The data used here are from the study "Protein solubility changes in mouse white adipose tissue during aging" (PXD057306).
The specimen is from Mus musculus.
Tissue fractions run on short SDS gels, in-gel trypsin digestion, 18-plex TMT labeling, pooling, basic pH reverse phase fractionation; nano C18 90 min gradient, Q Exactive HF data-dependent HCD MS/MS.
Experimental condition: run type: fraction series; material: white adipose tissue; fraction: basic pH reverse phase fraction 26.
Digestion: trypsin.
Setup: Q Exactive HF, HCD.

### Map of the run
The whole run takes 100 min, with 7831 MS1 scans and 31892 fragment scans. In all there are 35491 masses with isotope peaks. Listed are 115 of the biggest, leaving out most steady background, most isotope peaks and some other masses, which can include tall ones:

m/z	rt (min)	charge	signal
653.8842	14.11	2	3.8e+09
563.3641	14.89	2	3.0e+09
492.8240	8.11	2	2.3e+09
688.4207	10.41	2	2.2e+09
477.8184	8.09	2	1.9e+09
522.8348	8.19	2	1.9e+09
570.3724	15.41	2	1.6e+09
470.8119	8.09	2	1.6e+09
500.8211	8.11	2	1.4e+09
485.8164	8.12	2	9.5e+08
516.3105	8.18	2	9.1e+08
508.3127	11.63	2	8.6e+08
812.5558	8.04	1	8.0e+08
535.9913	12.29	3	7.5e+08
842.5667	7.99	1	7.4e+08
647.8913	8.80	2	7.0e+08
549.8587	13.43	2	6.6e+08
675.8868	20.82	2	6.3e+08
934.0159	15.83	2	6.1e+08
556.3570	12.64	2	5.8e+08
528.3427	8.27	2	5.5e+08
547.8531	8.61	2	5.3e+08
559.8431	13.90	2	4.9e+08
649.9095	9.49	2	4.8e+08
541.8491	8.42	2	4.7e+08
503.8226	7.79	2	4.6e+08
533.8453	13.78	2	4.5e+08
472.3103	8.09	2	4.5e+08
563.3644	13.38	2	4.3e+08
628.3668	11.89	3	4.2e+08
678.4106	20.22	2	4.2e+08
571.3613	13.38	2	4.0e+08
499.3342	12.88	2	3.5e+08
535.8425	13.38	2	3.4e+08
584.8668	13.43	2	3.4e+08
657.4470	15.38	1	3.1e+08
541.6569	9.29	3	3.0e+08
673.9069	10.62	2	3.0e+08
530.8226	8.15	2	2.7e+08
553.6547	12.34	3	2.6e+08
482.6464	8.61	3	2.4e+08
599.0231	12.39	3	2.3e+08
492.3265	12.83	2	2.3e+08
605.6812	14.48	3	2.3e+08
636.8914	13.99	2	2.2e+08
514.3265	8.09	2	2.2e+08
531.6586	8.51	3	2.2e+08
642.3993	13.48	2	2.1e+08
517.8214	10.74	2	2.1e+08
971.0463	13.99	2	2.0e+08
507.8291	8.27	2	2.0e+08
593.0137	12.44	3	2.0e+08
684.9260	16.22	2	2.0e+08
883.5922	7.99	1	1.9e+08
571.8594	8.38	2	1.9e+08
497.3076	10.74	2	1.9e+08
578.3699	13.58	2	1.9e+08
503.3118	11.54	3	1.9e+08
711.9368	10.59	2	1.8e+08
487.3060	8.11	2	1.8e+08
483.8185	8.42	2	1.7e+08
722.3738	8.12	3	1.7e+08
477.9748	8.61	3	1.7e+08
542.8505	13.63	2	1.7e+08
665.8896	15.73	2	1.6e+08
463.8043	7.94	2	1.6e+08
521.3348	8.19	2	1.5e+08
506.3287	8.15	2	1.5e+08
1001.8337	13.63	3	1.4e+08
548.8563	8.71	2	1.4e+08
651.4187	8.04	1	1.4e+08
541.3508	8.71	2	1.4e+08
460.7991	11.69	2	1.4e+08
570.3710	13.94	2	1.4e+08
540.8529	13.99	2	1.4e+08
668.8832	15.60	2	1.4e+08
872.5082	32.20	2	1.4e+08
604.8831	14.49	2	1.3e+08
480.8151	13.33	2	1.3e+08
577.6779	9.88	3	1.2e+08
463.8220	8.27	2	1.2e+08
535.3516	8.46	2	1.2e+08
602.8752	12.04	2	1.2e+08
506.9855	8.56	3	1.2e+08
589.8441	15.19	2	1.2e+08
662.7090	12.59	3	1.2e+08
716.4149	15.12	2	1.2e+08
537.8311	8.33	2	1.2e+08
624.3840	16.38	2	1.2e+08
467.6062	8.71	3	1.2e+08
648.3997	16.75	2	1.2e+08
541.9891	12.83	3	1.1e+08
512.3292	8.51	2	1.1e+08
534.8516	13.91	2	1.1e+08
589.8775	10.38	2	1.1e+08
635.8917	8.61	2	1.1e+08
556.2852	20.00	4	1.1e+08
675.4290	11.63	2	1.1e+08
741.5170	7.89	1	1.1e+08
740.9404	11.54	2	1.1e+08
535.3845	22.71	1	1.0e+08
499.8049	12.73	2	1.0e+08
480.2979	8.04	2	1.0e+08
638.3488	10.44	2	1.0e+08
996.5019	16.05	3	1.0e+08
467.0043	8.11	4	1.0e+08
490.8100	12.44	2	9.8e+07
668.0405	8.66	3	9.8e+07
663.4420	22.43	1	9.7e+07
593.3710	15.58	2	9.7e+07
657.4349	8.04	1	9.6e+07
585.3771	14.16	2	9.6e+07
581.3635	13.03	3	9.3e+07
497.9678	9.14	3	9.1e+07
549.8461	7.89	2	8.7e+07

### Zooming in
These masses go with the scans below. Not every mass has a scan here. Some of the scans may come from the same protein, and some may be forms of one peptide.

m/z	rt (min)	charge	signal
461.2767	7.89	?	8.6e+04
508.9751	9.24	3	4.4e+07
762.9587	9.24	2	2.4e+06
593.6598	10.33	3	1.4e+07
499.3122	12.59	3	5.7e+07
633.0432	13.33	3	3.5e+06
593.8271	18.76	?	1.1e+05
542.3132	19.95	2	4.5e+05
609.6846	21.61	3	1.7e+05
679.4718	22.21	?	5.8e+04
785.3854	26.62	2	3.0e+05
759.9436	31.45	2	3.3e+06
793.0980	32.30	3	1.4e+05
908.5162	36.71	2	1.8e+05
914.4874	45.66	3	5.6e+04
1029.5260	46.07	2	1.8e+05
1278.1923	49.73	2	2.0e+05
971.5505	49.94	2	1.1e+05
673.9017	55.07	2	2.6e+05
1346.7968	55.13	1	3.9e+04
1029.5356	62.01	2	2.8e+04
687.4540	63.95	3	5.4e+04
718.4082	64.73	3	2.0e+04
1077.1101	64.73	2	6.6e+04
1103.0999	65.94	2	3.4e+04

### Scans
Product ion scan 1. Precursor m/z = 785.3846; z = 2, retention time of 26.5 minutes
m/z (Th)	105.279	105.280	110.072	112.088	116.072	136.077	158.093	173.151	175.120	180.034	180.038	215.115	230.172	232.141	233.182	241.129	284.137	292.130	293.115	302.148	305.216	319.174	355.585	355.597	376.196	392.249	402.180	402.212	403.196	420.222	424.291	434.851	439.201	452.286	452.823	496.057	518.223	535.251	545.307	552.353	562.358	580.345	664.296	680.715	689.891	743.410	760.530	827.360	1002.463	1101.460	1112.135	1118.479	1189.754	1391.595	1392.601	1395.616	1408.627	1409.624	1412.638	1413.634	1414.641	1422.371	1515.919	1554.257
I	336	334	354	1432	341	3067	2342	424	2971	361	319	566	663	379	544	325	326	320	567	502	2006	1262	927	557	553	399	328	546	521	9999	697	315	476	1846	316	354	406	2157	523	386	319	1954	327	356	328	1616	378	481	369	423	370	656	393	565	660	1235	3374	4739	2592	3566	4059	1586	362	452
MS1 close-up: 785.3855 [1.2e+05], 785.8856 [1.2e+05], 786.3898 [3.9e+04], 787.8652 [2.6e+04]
Peptide call: (tmtpro)-FQYYEDTSGR - confident, 99%
Ion assignments: 112.088 imm. R-NH3, 136.077 imm. Y, 158.093 y1-NH3+, 175.120 y1+, 215.115 y2-NH3+, 232.141 y2+, 292.130 internal-QY, 293.115 internal-YE, 302.148 y3-NH3+, 305.216 cleaved tag, 319.174 y3+, 402.212 y4-H2O+, 403.196 y4-NH3+, 420.222 y4+, 424.291 a1+, 452.286 b1+, 518.223 y5-NH3+, 535.251 y5+, 552.353 a2+, 580.345 b2+, 664.296 y6+, 743.410 b3+, 827.360 y7+, 1101.460 y9-NH3+, 1118.479 y9+

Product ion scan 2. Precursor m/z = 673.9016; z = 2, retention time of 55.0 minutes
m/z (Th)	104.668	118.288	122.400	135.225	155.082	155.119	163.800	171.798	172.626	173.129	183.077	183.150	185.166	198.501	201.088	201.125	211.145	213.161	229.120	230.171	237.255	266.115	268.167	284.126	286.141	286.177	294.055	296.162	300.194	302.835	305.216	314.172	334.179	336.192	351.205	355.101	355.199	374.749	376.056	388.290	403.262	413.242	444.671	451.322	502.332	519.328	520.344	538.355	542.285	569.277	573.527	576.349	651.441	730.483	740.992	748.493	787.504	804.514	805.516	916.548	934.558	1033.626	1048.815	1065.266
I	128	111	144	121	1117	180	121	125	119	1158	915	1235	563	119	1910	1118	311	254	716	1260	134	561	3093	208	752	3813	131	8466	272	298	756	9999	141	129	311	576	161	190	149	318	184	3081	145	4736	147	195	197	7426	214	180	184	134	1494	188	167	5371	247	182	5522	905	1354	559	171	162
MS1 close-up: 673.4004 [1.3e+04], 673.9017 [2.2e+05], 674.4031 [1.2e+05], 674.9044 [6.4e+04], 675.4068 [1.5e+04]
Peptide call: (ac)-ASIVEGPLSK(tmtpro) - confident, 99%
Ion assignments: 155.082 internal-GP, 173.129 internal-SI-CO, 183.077 b2-H2O+, 183.150 internal-PL-CO, 185.166 internal-IV-CO, 201.088 b2+, 201.125 internal-SI, 211.145 internal-PL, 213.161 internal-IV, 229.120 internal-VE, 266.115 internal-EGP-H2O, 268.167 internal-GPL, 284.126 internal-EGP, 286.141 internal-VEG, 286.177 a3+, 296.162 b3-H2O+, 300.194 internal-SIV, 305.216 cleaved tag, 314.172 b3+, 355.199 internal-GPLS, 403.262 y5++, 413.242 b4+, 451.322 y1+, 520.344 y2-H2O+, 538.355 y2+, 542.285 b5+, 651.441 y3+, 730.483 y4-H2O+, 748.493 y4+, 787.504 y5-H2O+, 805.516 y5+, 916.548 y6-H2O+, 934.558 y6+, 1033.626 y7+

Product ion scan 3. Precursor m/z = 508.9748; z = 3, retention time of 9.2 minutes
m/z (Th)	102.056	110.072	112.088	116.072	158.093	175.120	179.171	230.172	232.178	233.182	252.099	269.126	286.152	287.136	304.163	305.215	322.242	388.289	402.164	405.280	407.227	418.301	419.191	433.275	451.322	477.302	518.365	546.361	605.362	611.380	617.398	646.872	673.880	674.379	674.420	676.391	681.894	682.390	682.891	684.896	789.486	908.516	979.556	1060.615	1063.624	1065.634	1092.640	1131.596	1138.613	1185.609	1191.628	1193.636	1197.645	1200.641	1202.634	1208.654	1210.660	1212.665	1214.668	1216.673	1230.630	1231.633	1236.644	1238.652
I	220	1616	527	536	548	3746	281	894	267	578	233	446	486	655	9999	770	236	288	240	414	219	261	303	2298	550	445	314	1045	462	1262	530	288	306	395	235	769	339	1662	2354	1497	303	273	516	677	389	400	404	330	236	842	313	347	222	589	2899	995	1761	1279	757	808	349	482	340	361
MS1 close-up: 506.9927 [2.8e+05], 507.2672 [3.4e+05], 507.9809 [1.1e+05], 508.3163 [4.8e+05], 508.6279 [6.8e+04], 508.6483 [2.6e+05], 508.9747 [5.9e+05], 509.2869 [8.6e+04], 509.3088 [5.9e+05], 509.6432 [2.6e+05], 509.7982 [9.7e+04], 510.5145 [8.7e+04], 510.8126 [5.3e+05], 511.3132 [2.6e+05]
Peptide call: (tmtpro)-QIAGK(tmtpro)DER - confident, 99%
Ion assignments: 102.056 imm. E, 112.088 imm. R-NH3, 158.093 y1-NH3+, 175.120 y1+, 286.152 y2-H2O+, 287.136 y2-NH3+, 304.163 y2+, 305.215 cleaved tag, 402.164 y3-NH3+, 405.280 a1+, 419.191 y3+, 433.275 b1+, 518.365 a2+, 546.361 b2+, 605.362 internal-GK(tmtpro)D, 611.380 b6++, 617.398 b3+, 674.420 b4+, 908.516 y5+, 979.556 y6+, 1092.640 y7+

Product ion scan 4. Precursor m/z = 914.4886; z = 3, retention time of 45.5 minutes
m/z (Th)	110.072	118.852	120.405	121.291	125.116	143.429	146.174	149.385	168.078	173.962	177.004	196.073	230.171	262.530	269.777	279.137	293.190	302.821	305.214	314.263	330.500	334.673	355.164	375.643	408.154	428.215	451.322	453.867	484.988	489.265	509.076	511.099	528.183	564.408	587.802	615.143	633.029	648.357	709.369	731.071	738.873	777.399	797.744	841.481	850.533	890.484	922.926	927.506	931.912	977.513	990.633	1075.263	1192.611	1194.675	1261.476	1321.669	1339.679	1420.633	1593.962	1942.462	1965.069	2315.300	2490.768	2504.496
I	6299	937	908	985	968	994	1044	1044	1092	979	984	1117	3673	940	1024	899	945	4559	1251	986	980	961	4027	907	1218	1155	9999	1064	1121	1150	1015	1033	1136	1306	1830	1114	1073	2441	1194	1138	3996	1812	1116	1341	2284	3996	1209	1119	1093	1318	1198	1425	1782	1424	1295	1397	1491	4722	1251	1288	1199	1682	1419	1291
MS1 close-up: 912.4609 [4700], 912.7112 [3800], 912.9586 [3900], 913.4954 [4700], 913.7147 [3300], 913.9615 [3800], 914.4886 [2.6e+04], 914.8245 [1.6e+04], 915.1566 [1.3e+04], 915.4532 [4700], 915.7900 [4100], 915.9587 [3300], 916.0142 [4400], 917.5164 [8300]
Peptide call: (tmtpro)-EVDELSQSFHATQDSAQLK(tmtpro) - confident, 99%
Ion assignments: 110.072 imm. H, 305.214 cleaved tag, 451.322 y1+, 564.408 y2+, 648.357 b3+, 738.873 b10++, 777.399 b4+, 850.533 y5+, 890.484 b5+, 977.513 b6+, 1192.611 b8+, 1194.675 y8+, 1321.669 b9-H2O+, 1339.679 b9+

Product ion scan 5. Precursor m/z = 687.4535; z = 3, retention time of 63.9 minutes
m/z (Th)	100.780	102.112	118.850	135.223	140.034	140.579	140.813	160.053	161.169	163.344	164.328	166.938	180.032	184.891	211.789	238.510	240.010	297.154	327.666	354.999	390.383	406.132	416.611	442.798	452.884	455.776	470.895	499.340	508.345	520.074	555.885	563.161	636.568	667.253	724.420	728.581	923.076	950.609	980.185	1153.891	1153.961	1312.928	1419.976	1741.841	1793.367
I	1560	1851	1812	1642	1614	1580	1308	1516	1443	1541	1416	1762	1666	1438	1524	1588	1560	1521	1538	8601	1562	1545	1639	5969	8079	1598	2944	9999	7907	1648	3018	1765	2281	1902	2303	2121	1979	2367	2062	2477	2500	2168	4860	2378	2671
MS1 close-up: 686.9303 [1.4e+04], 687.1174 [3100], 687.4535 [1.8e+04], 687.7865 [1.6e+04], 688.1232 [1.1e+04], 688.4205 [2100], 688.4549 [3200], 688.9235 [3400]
Peptide call: (tmtpro)-K(tmtpro)FLILLTDGK(tmtpro) - confident, 98%
Ion assignments: 442.798 b2++, 499.340 b3++, 508.345 y2+, 555.885 b4++, 724.420 y4+, 1419.976 b7-H2O+

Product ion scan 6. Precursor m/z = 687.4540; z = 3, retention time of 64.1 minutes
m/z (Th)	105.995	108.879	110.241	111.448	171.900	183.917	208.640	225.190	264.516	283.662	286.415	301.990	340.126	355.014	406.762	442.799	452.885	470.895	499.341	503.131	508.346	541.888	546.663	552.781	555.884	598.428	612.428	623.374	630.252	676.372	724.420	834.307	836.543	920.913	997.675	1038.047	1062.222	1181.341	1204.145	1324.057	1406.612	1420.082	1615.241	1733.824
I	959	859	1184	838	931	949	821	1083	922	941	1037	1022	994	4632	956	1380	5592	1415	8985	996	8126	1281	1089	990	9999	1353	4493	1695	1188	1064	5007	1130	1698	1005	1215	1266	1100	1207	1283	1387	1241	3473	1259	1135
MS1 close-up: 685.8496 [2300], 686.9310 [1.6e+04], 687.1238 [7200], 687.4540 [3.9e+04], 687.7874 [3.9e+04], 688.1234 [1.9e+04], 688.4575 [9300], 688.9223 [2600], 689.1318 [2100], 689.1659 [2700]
The same precursor as scan 5 and at about the same time. The peaks in common include scan 5's b2++, b3++, b4++, y2+ and y4+.
Peptide call: (tmtpro)-K(tmtpro)FLILLTDGK(tmtpro) - confident, 99%
Ion assignments: 442.799 b2++, 499.341 b3++, 508.346 y2+, 555.884 b4++, 612.428 b5++, 623.374 y3+, 724.420 y4+, 997.675 b3+

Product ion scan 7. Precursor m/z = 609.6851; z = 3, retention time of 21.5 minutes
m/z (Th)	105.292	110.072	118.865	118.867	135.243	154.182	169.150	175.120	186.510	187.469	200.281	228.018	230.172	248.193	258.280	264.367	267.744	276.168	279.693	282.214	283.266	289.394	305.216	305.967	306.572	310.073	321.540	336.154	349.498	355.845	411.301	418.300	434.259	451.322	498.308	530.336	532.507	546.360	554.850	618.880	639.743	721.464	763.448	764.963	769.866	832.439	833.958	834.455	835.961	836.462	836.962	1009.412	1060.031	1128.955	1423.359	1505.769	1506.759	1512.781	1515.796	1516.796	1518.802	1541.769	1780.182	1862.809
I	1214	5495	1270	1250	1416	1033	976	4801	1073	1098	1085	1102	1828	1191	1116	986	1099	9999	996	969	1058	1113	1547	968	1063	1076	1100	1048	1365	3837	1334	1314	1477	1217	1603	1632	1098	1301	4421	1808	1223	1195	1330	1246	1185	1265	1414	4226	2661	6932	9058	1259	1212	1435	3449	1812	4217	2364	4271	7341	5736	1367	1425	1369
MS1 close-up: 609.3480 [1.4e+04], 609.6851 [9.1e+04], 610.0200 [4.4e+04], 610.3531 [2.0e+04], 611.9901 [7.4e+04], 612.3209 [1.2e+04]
Peptide call: (tmtpro)-EK(tmtpro)EIQWETR - confident, 98%
Ion assignments: 175.120 y1+, 276.168 y2+, 305.216 cleaved tag, 434.259 b1+, 498.308 b3++, 554.850 b4++, 618.880 b5++, 832.439 y6+

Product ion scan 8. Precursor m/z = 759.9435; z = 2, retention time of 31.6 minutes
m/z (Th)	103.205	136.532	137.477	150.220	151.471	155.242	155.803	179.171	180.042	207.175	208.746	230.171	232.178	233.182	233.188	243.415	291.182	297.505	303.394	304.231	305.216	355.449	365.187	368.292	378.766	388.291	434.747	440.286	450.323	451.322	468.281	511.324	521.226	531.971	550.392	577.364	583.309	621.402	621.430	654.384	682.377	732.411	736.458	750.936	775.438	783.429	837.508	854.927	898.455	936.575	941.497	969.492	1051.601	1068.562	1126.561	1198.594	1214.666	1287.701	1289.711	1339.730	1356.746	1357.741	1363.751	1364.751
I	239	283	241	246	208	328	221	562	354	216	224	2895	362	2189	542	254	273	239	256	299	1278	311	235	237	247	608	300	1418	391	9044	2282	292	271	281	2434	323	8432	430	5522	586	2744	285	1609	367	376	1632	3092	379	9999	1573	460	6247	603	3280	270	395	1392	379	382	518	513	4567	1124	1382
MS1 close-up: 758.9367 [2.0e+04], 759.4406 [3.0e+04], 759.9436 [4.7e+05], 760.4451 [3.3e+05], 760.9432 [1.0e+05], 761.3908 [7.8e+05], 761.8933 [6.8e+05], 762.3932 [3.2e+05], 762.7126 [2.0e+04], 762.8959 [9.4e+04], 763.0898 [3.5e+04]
Peptide call: (tmtpro)-YDVTDAVK(tmtpro) - confident, 99%
Ion assignments: 305.216 cleaved tag, 440.286 a1+, 451.322 y1+, 468.281 b1+, 550.392 y2+, 583.309 b2+, 621.430 y3+, 654.384 a3+, 682.377 b3+, 736.458 y4+, 750.936 parent-H2O++, 783.429 b4+, 837.508 y5+, 898.455 b5+, 936.575 y6+, 941.497 a6+, 969.492 b6+, 1051.601 y7+, 1068.562 b7+

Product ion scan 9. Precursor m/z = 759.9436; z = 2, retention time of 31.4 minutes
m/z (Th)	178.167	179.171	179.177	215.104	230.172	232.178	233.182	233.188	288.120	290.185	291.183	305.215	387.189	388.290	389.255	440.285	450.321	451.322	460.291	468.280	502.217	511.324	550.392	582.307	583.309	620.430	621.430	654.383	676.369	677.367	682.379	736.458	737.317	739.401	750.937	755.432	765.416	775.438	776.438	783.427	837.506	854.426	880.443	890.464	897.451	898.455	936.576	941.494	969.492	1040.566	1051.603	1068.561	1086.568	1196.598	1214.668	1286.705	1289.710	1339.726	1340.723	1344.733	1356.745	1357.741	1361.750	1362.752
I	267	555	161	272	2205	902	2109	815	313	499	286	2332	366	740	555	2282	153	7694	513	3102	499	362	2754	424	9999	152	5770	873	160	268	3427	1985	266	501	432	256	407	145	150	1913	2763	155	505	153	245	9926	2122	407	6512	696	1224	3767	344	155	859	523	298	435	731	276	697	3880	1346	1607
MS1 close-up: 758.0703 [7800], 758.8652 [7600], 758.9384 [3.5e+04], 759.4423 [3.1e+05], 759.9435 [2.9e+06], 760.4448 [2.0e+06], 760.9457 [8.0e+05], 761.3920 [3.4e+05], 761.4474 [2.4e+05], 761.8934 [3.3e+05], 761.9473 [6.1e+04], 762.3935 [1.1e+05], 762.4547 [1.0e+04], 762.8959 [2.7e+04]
Same precursor as scan 8 and at about the same time. The peaks in common include that scan's b7+, y1+, y2+, y3+, y4+, y5+, y6+ and y7+.
Peptide call: (tmtpro)-YDVTDAVK(tmtpro) - confident, 99%
Ion assignments: 215.104 internal-DV, 288.120 internal-TDA, 305.215 cleaved tag, 387.189 internal-VTDA, 440.285 a1+, 451.322 y1+, 468.280 b1+, 550.392 y2+, 583.309 b2+, 621.430 y3+, 654.383 a3+, 682.379 b3+, 736.458 y4+, 750.937 parent-H2O++, 755.432 a4+, 765.416 b4-H2O+, 783.427 b4+, 837.506 y5+, 880.443 b5-H2O+, 898.455 b5+, 936.576 y6+, 941.494 a6+, 969.492 b6+, 1040.566 a7+, 1051.603 y7+, 1068.561 b7+

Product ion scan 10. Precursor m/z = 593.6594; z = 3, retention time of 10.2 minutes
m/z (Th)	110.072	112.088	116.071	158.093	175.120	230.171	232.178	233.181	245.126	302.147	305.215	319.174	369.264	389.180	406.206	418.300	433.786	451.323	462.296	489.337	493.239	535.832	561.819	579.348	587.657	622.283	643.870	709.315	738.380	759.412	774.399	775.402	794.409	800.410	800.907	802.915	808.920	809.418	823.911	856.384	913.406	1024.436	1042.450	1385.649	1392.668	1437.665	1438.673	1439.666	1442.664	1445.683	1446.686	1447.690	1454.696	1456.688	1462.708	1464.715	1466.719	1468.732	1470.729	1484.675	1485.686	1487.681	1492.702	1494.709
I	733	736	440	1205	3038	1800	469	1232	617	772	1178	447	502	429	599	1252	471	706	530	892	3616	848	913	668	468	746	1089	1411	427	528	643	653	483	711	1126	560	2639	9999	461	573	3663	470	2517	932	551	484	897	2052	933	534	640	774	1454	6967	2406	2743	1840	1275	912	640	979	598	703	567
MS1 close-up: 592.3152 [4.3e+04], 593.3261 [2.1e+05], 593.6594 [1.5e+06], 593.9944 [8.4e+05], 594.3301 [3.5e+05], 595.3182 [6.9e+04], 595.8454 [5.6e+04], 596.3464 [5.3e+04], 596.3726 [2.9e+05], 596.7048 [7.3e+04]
Peptide call: (tmtpro)-K(tmtpro)EGFSESSGSR - confident, 99%
Ion assignments: 112.088 imm. R-NH3, 158.093 y1-NH3+, 175.120 y1+, 245.126 y2-NH3+, 302.147 y3-NH3+, 305.215 cleaved tag, 319.174 y3+, 369.264 b1++, 389.180 y4-NH3+, 406.206 y4+, 433.786 b2++, 462.296 b3++, 493.239 y5+, 535.832 b4++, 579.348 b5++, 587.657 parent-H2O+++, 622.283 y6+, 643.870 b6++, 709.315 y7+, 759.412 b9++, 794.409 b10-NH3++, 856.384 y8+, 913.406 y9+, 1024.436 y10-H2O+, 1042.450 y10+

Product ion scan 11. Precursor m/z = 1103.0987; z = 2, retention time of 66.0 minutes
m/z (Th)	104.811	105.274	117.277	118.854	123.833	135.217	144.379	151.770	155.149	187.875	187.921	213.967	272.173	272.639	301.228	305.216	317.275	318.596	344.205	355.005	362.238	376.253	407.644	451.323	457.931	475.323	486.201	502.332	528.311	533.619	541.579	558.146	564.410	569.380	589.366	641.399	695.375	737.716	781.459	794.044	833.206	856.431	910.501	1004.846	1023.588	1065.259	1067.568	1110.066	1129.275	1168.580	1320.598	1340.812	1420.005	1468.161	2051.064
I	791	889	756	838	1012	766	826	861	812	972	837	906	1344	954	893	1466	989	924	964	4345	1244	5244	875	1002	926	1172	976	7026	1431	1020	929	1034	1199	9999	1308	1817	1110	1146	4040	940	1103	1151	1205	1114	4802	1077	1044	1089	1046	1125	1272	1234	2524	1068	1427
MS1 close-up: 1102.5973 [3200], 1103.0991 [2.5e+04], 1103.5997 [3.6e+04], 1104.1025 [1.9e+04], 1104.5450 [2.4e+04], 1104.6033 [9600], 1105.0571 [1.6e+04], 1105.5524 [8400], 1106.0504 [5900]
Peptide call: (tmtpro)-AVNYSVEDIEPDLLAPR - confident, 99%
Ion assignments: 272.173 y2+, 305.216 cleaved tag, 376.253 b1+, 475.323 b2+, 569.380 y5+, 589.366 b3+, 781.459 y7+, 910.501 y8+, 1023.588 y9+, 1067.568 b7+

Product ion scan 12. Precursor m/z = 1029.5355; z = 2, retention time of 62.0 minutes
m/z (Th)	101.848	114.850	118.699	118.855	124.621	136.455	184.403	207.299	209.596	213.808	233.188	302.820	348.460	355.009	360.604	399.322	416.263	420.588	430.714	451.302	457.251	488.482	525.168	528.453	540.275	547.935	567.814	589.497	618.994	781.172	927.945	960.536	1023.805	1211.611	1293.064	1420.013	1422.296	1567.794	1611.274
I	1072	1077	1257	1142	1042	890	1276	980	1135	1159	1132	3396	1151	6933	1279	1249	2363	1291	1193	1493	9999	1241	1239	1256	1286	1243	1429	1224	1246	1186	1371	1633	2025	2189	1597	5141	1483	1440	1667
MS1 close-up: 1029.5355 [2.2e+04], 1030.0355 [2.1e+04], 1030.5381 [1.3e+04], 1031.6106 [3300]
Peptide call: (tmtpro)-ADIQDIFYQEDQIR - fairly confident, 90%
Ion assignments: 416.263 y3+, 960.536 b6+, 1211.611 y9+, 1567.794 y12+

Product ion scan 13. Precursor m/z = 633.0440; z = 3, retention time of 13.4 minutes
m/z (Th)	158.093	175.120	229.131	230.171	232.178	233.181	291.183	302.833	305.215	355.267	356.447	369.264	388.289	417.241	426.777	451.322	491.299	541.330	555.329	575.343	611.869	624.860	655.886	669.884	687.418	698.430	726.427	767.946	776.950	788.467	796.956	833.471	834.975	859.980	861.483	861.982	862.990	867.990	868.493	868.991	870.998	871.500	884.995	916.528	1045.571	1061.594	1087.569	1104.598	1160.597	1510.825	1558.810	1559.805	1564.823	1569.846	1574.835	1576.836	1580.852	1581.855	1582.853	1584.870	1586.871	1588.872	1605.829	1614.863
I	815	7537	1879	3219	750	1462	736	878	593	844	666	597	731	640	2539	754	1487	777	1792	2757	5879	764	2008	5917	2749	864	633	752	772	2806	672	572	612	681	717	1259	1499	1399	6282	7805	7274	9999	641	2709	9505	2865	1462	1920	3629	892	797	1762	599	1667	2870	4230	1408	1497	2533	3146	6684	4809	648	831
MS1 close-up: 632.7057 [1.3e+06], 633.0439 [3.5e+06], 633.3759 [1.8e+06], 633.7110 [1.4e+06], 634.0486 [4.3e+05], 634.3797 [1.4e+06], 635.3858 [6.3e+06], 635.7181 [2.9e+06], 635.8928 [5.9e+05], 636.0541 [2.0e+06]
Peptide call: (tmtpro)-K(tmtpro)DEQTGAITVAR - confident, 99%
Ion assignments: 158.093 y1-NH3+, 175.120 y1+, 229.131 y2-NH3+, 305.215 cleaved tag, 369.264 b1++, 426.777 b2++, 491.299 b3++, 555.329 b4++, 669.884 b7++, 687.418 y7+, 726.427 b8++, 767.946 b9-H2O++, 776.950 b9++, 788.467 y8+, 916.528 y9+, 1045.571 y10+, 1160.597 y11+

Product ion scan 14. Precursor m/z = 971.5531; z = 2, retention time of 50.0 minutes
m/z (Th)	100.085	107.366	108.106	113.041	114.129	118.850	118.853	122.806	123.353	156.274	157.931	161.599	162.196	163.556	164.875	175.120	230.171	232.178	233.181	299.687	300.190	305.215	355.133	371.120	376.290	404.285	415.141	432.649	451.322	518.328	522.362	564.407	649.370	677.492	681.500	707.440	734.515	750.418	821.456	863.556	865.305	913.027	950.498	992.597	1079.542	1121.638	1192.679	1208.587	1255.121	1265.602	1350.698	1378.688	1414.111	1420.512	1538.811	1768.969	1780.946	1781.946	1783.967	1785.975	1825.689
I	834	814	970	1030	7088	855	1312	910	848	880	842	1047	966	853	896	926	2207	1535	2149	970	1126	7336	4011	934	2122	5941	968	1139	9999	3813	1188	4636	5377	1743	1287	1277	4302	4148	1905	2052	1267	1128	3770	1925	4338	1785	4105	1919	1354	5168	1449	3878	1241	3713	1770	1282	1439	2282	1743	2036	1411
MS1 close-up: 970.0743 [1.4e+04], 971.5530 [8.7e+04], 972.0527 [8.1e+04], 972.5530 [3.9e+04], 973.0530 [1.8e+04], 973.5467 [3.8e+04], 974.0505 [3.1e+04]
Peptide call: (tmtpro)-VNMTAEEEGLLK(tmtpro) - confident, 99%
Ion assignments: 305.215 cleaved tag, 376.290 a1+, 404.285 b1+, 451.322 y1+, 518.328 b2+, 564.407 y2+, 649.370 b3+, 677.492 y3+, 734.515 y4+, 750.418 b4+, 821.456 b5+, 863.556 y5+, 950.498 b6+, 992.597 y6+, 1079.542 b7+, 1121.638 y7+, 1192.679 y8+, 1208.587 b8+, 1265.602 b9+, 1350.698 a10+, 1378.688 b10+, 1538.811 y11+

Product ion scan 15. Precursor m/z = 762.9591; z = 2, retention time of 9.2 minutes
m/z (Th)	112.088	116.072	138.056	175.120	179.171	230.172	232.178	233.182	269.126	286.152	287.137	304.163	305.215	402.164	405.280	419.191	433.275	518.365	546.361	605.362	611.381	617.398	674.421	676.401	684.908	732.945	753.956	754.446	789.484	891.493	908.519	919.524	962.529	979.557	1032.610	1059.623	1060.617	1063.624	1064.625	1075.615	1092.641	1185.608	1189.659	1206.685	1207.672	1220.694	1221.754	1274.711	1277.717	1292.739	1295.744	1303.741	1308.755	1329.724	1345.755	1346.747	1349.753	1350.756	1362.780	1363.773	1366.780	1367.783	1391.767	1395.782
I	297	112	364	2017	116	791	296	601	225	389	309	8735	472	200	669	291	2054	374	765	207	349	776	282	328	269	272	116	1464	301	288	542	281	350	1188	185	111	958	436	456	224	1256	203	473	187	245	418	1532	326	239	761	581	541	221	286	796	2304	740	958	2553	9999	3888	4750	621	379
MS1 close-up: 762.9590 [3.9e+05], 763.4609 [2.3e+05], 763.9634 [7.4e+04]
Same neutral mass as scan 3, at another charge and at about the same time. Shared peaks include scan 3's b4+, b6++, y1+, y2+, y3+, y5+, y6+ and y7+.
Peptide call: (tmtpro)-QIAGK(tmtpro)DER - confident, 99%
Ion assignments: 112.088 imm. R-NH3, 175.120 y1+, 286.152 y2-H2O+, 287.137 y2-NH3+, 304.163 y2+, 305.215 cleaved tag, 402.164 y3-NH3+, 405.280 a1+, 419.191 y3+, 433.275 b1+, 518.365 a2+, 546.361 b2+, 605.362 internal-GK(tmtpro)D, 611.381 b6++, 617.398 b3+, 674.421 b4+, 676.401 internal-AGK(tmtpro)D, 753.956 parent-H2O++, 754.446 parent-NH3++, 891.493 y5-NH3+, 908.519 y5+, 962.529 y6-NH3+, 979.557 y6+, 1075.615 y7-NH3+, 1092.641 y7+, 1221.754 b6+

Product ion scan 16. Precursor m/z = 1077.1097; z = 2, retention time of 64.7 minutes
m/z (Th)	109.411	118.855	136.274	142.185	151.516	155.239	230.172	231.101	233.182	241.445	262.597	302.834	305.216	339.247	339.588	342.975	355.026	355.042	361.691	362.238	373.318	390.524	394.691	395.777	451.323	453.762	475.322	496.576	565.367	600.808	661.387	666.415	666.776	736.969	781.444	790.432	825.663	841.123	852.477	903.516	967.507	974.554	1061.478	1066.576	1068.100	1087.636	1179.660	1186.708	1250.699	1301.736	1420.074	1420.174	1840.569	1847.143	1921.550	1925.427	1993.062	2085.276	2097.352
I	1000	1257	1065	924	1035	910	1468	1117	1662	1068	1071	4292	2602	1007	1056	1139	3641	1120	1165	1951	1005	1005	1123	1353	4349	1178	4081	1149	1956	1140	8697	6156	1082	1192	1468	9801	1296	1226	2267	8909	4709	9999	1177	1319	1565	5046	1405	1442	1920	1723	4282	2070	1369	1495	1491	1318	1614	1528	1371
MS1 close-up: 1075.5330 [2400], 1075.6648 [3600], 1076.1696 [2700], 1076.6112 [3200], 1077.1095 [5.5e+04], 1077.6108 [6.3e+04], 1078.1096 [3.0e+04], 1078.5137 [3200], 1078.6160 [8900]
Peptide call: (tmtpro)-GLADELALVDADTNK(tmtpro) - confident, 99%
Ion assignments: 305.216 cleaved tag, 362.238 b1+, 451.323 y1+, 475.322 b2+, 565.367 y2+, 661.387 b4+, 666.415 y3+, 781.444 y4+, 790.432 b5+, 852.477 y5+, 903.516 b6+, 967.507 y6+, 974.554 b7+, 1066.576 y7+, 1068.100 parent-H2O++, 1087.636 b8+, 1179.660 y8+, 1186.708 b9+, 1250.699 y9+, 1301.736 b10+

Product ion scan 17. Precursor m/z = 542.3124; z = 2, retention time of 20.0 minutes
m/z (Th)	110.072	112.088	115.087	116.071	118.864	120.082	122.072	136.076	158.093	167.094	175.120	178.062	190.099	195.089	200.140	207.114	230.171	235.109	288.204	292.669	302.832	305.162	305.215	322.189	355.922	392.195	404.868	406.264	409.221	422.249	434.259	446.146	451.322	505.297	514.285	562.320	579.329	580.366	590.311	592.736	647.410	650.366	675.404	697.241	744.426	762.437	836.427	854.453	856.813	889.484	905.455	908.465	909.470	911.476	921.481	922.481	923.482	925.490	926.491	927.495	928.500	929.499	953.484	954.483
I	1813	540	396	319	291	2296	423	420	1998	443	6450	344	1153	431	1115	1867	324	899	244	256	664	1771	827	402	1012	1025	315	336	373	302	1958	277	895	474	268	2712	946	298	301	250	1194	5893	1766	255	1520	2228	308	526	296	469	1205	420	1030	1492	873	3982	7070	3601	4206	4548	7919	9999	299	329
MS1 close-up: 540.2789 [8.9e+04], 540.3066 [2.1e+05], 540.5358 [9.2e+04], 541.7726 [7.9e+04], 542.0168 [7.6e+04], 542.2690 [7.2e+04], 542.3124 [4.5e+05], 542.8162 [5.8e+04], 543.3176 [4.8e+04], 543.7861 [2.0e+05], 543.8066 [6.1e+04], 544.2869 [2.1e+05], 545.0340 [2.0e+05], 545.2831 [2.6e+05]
Peptide call: (tmtpro)-EAGLSFR - confident, 99%
Ion assignments: 112.088 imm. R-NH3, 120.082 imm. F, 158.093 y1-NH3+, 175.120 y1+, 305.162 y2-NH3+, 305.215 cleaved tag, 322.189 y2+, 392.195 y3-NH3+, 406.264 a1+, 409.221 y3+, 434.259 b1+, 505.297 b2+, 562.320 b3+, 579.329 y5+, 647.410 a4+, 650.366 y6+, 675.404 b4+, 744.426 b5-H2O+, 762.437 b5+

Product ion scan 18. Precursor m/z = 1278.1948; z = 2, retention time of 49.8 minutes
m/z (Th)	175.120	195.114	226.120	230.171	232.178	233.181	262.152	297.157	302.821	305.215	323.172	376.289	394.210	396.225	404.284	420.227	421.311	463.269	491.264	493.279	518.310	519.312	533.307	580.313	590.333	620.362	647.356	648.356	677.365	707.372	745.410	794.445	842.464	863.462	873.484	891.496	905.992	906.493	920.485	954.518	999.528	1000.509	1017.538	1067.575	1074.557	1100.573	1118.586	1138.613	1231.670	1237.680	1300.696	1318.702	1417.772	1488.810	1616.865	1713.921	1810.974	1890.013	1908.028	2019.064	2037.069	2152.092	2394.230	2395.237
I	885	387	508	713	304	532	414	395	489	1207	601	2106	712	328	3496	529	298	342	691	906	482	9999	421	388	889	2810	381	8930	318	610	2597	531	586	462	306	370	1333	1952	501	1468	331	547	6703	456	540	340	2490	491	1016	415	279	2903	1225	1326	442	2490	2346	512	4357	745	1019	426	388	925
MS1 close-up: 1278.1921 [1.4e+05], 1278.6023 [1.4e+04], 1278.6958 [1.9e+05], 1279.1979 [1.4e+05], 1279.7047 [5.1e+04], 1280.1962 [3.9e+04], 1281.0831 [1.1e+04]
Peptide call: (tmtpro)-VDEPPPQAVSLTPGGVSSSALSR - confident, 99%
Ion assignments: 175.120 y1+, 195.114 internal-PP, 226.120 internal-PQ, 262.152 y2+, 297.157 internal-PQA, 305.215 cleaved tag, 323.172 internal-PPQ, 376.289 a1+, 394.210 internal-PPQA, 396.225 internal-PQAV, 404.284 b1+, 420.227 internal-PPPQ, 491.264 internal-PPPQA, 493.279 internal-PPQAV, 519.312 b2+, 533.307 y5+, 580.313 internal-PPQAVS, 590.333 internal-PPPQAV, 620.362 a3+, 648.356 b3+, 707.372 y7+, 745.410 b4+, 842.464 b5+, 863.462 y9+, 905.992 y19++, 906.493 y19++ isotope, 920.485 y10+, 954.518 y20++, 999.528 y11-H2O+, 1000.509 y11-NH3+, 1017.538 y11+, 1067.575 b7+, 1100.573 y12-H2O+, 1118.586 y12+, 1138.613 b8+, 1231.670 y13+, 1237.680 b9+, 1300.696 y14-H2O+, 1318.702 y14+, 1417.772 y15+, 1488.810 y16+, 1616.865 y17+, 1713.921 y18+, 1810.974 y19+, 1890.013 y20-H2O+, 1908.028 y20+, 2019.064 y21-H2O+, 2037.069 y21+, 2152.092 y22+

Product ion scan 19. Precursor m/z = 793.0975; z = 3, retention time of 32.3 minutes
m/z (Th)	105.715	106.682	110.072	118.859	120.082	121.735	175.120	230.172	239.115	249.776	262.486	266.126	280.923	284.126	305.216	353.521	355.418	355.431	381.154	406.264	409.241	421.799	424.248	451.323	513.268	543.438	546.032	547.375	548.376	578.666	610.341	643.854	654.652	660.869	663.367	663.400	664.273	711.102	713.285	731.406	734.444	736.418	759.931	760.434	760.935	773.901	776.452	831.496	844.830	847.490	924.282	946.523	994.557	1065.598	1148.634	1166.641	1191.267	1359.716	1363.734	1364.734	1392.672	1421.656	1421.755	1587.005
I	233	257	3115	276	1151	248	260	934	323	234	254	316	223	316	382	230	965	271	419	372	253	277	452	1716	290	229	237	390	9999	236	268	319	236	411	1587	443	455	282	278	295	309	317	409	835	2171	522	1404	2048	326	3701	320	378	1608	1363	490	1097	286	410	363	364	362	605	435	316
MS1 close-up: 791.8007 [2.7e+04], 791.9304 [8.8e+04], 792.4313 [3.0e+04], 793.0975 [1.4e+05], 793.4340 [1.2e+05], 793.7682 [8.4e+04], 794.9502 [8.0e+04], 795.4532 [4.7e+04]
Peptide call: (tmtpro)-TQELAFATHQDPADPK(tmtpro) - confident, 99%
Ion assignments: 110.072 imm. H, 120.082 imm. F, 239.115 internal-TH, 266.126 internal-HQ, 284.126 internal-DPA, 305.216 cleaved tag, 381.154 internal-HQD, 406.264 b1+, 451.323 y1+, 548.376 y2+, 663.367 b3+, 663.400 y3+, 734.444 y4+, 773.901 b11++, 776.452 b4+, 831.496 y5+, 847.490 b5+, 946.523 y6+, 994.557 b6+, 1065.598 b7+, 1148.634 b8-H2O+, 1166.641 b8+

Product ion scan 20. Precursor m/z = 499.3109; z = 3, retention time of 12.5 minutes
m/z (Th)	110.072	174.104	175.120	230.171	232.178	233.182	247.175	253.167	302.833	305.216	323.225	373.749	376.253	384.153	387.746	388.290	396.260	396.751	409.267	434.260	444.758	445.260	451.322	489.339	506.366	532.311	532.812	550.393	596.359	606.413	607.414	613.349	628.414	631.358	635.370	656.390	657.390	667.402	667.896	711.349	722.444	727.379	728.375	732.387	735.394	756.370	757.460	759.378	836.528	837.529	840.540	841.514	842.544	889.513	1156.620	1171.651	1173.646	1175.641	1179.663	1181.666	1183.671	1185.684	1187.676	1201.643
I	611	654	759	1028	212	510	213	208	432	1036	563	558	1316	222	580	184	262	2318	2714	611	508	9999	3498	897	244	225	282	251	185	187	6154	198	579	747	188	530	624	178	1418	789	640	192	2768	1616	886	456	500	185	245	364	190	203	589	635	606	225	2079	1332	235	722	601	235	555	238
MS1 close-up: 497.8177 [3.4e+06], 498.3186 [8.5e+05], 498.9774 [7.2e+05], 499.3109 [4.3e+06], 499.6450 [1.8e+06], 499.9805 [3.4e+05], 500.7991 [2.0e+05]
Peptide call: (tmtpro)-ALREDGVK(tmtpro) - fairly confident, 95%
Ion assignments: 305.216 cleaved tag, 323.225 b3++, 376.253 b1+, 387.746 b4++, 445.260 b5++, 451.322 y1+, 489.339 b2+, 550.393 y2+, 607.414 y3+, 628.414 b3-NH3+, 722.444 y4+, 757.460 b4-NH3+, 889.513 b5+

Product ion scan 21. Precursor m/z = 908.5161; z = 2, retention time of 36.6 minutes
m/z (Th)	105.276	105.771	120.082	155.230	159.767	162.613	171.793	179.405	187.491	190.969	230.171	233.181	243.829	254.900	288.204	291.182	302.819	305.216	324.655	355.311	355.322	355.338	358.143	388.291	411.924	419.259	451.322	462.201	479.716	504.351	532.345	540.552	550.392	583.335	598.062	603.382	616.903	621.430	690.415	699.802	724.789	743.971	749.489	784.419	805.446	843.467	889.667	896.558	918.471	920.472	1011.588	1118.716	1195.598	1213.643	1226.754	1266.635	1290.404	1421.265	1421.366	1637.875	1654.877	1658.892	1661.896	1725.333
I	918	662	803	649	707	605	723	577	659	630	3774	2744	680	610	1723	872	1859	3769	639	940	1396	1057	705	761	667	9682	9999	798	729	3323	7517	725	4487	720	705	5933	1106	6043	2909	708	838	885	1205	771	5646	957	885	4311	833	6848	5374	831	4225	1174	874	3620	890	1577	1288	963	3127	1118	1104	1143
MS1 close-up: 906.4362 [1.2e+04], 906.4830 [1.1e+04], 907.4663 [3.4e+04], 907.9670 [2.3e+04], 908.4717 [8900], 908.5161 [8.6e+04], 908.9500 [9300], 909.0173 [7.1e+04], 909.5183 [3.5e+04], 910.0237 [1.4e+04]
Peptide call: (tmtpro)-NIASDDFQAVK(tmtpro) - confident, 99%
Ion assignments: 120.082 imm. F, 305.216 cleaved tag, 419.259 b1+, 451.322 y1+, 462.201 internal-DFQA, 504.351 a2+, 532.345 b2+, 550.392 y2+, 603.382 b3+, 621.430 y3+, 690.415 b4+, 749.489 y4+, 805.446 b5+, 896.558 y5+, 920.472 b6+, 1011.588 y6+, 1195.598 b8+, 1213.643 y8+, 1266.635 b9+

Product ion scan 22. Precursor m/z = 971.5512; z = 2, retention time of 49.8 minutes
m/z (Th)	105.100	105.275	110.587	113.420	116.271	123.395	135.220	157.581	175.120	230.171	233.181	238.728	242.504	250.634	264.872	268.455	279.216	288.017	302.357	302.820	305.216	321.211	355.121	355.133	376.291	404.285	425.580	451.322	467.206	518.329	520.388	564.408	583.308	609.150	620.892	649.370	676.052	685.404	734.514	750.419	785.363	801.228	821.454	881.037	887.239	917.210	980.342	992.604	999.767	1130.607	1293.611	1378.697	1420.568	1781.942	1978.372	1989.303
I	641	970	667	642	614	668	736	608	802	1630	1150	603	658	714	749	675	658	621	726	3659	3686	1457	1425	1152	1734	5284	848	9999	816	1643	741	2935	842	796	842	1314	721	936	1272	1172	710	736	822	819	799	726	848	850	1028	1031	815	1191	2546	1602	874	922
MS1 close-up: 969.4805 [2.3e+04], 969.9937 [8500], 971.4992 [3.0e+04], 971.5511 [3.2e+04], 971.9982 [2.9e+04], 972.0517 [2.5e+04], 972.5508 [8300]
The same precursor as scan 14 and at about the same time. Recurring here: that scan's b3+, b4+, b5+, b10+, y1+, y2+, y4+ and y6+.
Peptide call: (tmtpro)-VNMTAEEEGLLK(tmtpro) - confident, 99%
Ion assignments: 305.216 cleaved tag, 376.291 a1+, 404.285 b1+, 451.322 y1+, 518.329 b2+, 564.408 y2+, 649.370 b3+, 734.514 y4+, 750.419 b4+, 821.454 b5+, 992.604 y6+, 1378.697 b10+

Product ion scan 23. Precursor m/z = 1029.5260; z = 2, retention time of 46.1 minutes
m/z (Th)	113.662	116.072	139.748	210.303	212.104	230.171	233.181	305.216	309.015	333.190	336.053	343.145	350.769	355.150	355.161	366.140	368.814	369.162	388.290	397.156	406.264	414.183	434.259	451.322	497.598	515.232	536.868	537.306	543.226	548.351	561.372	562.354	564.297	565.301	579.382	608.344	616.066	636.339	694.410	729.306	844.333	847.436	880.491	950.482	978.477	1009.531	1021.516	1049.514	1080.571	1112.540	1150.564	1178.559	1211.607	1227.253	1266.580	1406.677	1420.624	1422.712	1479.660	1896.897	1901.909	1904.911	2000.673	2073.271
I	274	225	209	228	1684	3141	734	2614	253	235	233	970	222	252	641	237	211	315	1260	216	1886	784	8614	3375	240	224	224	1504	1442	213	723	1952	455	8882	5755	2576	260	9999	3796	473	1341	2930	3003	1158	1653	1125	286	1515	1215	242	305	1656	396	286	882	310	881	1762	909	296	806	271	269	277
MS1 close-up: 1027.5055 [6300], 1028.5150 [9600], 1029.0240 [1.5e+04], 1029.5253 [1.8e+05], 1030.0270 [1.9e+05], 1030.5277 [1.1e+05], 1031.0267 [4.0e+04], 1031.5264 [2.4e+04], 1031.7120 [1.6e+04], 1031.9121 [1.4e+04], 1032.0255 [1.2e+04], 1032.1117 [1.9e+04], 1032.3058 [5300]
Peptide call: (tmtpro)-EMAPNMAEWDQK(tmtpro) - confident, 99%
Ion assignments: 212.104 internal-PN, 305.216 cleaved tag, 343.145 internal-PNM, 406.264 a1+, 414.183 internal-MAPN, 434.259 b1+, 451.322 y1+, 537.306 a2+, 543.226 internal-PNMAE, 561.372 y2-H2O+, 562.354 y2-NH3+, 565.301 b2+, 579.382 y2+, 608.344 a3+, 636.339 b3+, 694.410 y3+, 729.306 internal-PNMAEW, 847.436 b5+, 880.491 y4+, 950.482 a6+, 978.477 b6+, 1009.531 y5+, 1021.516 a7+, 1049.514 b7+, 1080.571 y6+, 1150.564 a8+, 1178.559 b8+, 1211.607 y7+, 1422.712 y9+, 1479.660 b10+

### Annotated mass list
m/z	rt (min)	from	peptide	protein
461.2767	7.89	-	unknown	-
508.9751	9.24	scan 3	(tmtpro)-QIAGK(tmtpro)DER	Col6a5
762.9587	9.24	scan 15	(tmtpro)-QIAGK(tmtpro)DER	Col6a5
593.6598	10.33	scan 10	(tmtpro)-K(tmtpro)EGFSESSGSR	Col6a5
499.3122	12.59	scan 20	(tmtpro)-ALREDGVK(tmtpro)	Col6a5 (or a close relative)
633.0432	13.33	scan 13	(tmtpro)-K(tmtpro)DEQTGAITVAR	Mpp7
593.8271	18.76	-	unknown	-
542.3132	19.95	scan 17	(tmtpro)-EAGLSFR	Mpp7
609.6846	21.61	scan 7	(tmtpro)-EK(tmtpro)EIQWETR	Osbpl9
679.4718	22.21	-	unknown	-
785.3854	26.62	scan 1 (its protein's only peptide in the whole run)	(tmtpro)-FQYYEDTSGR	Itgb3 (rests on one peptide)
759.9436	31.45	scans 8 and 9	(tmtpro)-YDVTDAVK(tmtpro)	Col6a5
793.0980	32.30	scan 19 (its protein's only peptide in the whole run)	(tmtpro)-TQELAFATHQDPADPK(tmtpro)	Dock7 (rests on one peptide)
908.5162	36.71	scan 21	(tmtpro)-NIASDDFQAVK(tmtpro)	Col6a5
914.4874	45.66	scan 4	(tmtpro)-EVDELSQSFHATQDSAQLK(tmtpro)	Niban1
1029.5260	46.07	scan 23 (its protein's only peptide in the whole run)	(tmtpro)-EMAPNMAEWDQK(tmtpro)	Acad8 (rests on one peptide)
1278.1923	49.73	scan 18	(tmtpro)-VDEPPPQAVSLTPGGVSSSALSR	Esam
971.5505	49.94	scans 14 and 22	(tmtpro)-VNMTAEEEGLLK(tmtpro)	Ldhc
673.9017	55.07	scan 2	(ac)-ASIVEGPLSK(tmtpro)	Osbpl9
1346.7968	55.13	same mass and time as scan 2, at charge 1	(ac)-ASIVEGPLSK(tmtpro)	Osbpl9
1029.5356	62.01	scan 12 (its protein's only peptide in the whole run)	(tmtpro)-ADIQDIFYQEDQIR	Mrps23 (rests on one peptide)
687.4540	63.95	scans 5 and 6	(tmtpro)-K(tmtpro)FLILLTDGK(tmtpro)	Col6a5
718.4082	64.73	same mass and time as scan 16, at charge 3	(tmtpro)-GLADELALVDADTNK(tmtpro)	Ldhc
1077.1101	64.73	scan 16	(tmtpro)-GLADELALVDADTNK(tmtpro)	Ldhc
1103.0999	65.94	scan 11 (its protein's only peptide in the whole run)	(tmtpro)-AVNYSVEDIEPDLLAPR	Zc3h7a (rests on one peptide)

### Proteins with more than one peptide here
- Scans 2 and 7: 2 peptides of Oxysterol-binding protein-related protein 9 (Osbpl9, A2A8Z1). These scans cover residues 2-11 and 704-712 of its 736 residues.
- Scans 3, 5, 6, 8, 9, 10, 15, 20 and 21: 6 peptides of Collagen alpha-5(VI) chain (Col6a5, A6H584). These scans cover residues 156-163, 355-365, 620-627, 762-771, 1153-1160 and 2006-2016 of its 2640 residues. 1 of the peptides could also come from a close relative.
- Scans 13 and 17: 2 peptides of MAGUK p55 subfamily member 7 (Mpp7, G5E8S8). These scans cover residues 155-166 and 251-257 of its 576 residues.
- Scans 14, 16 and 22: 2 peptides of L-lactate dehydrogenase C chain (Ldhc, P00342). These scans cover residues 43-57 and 306-317 of its 332 residues.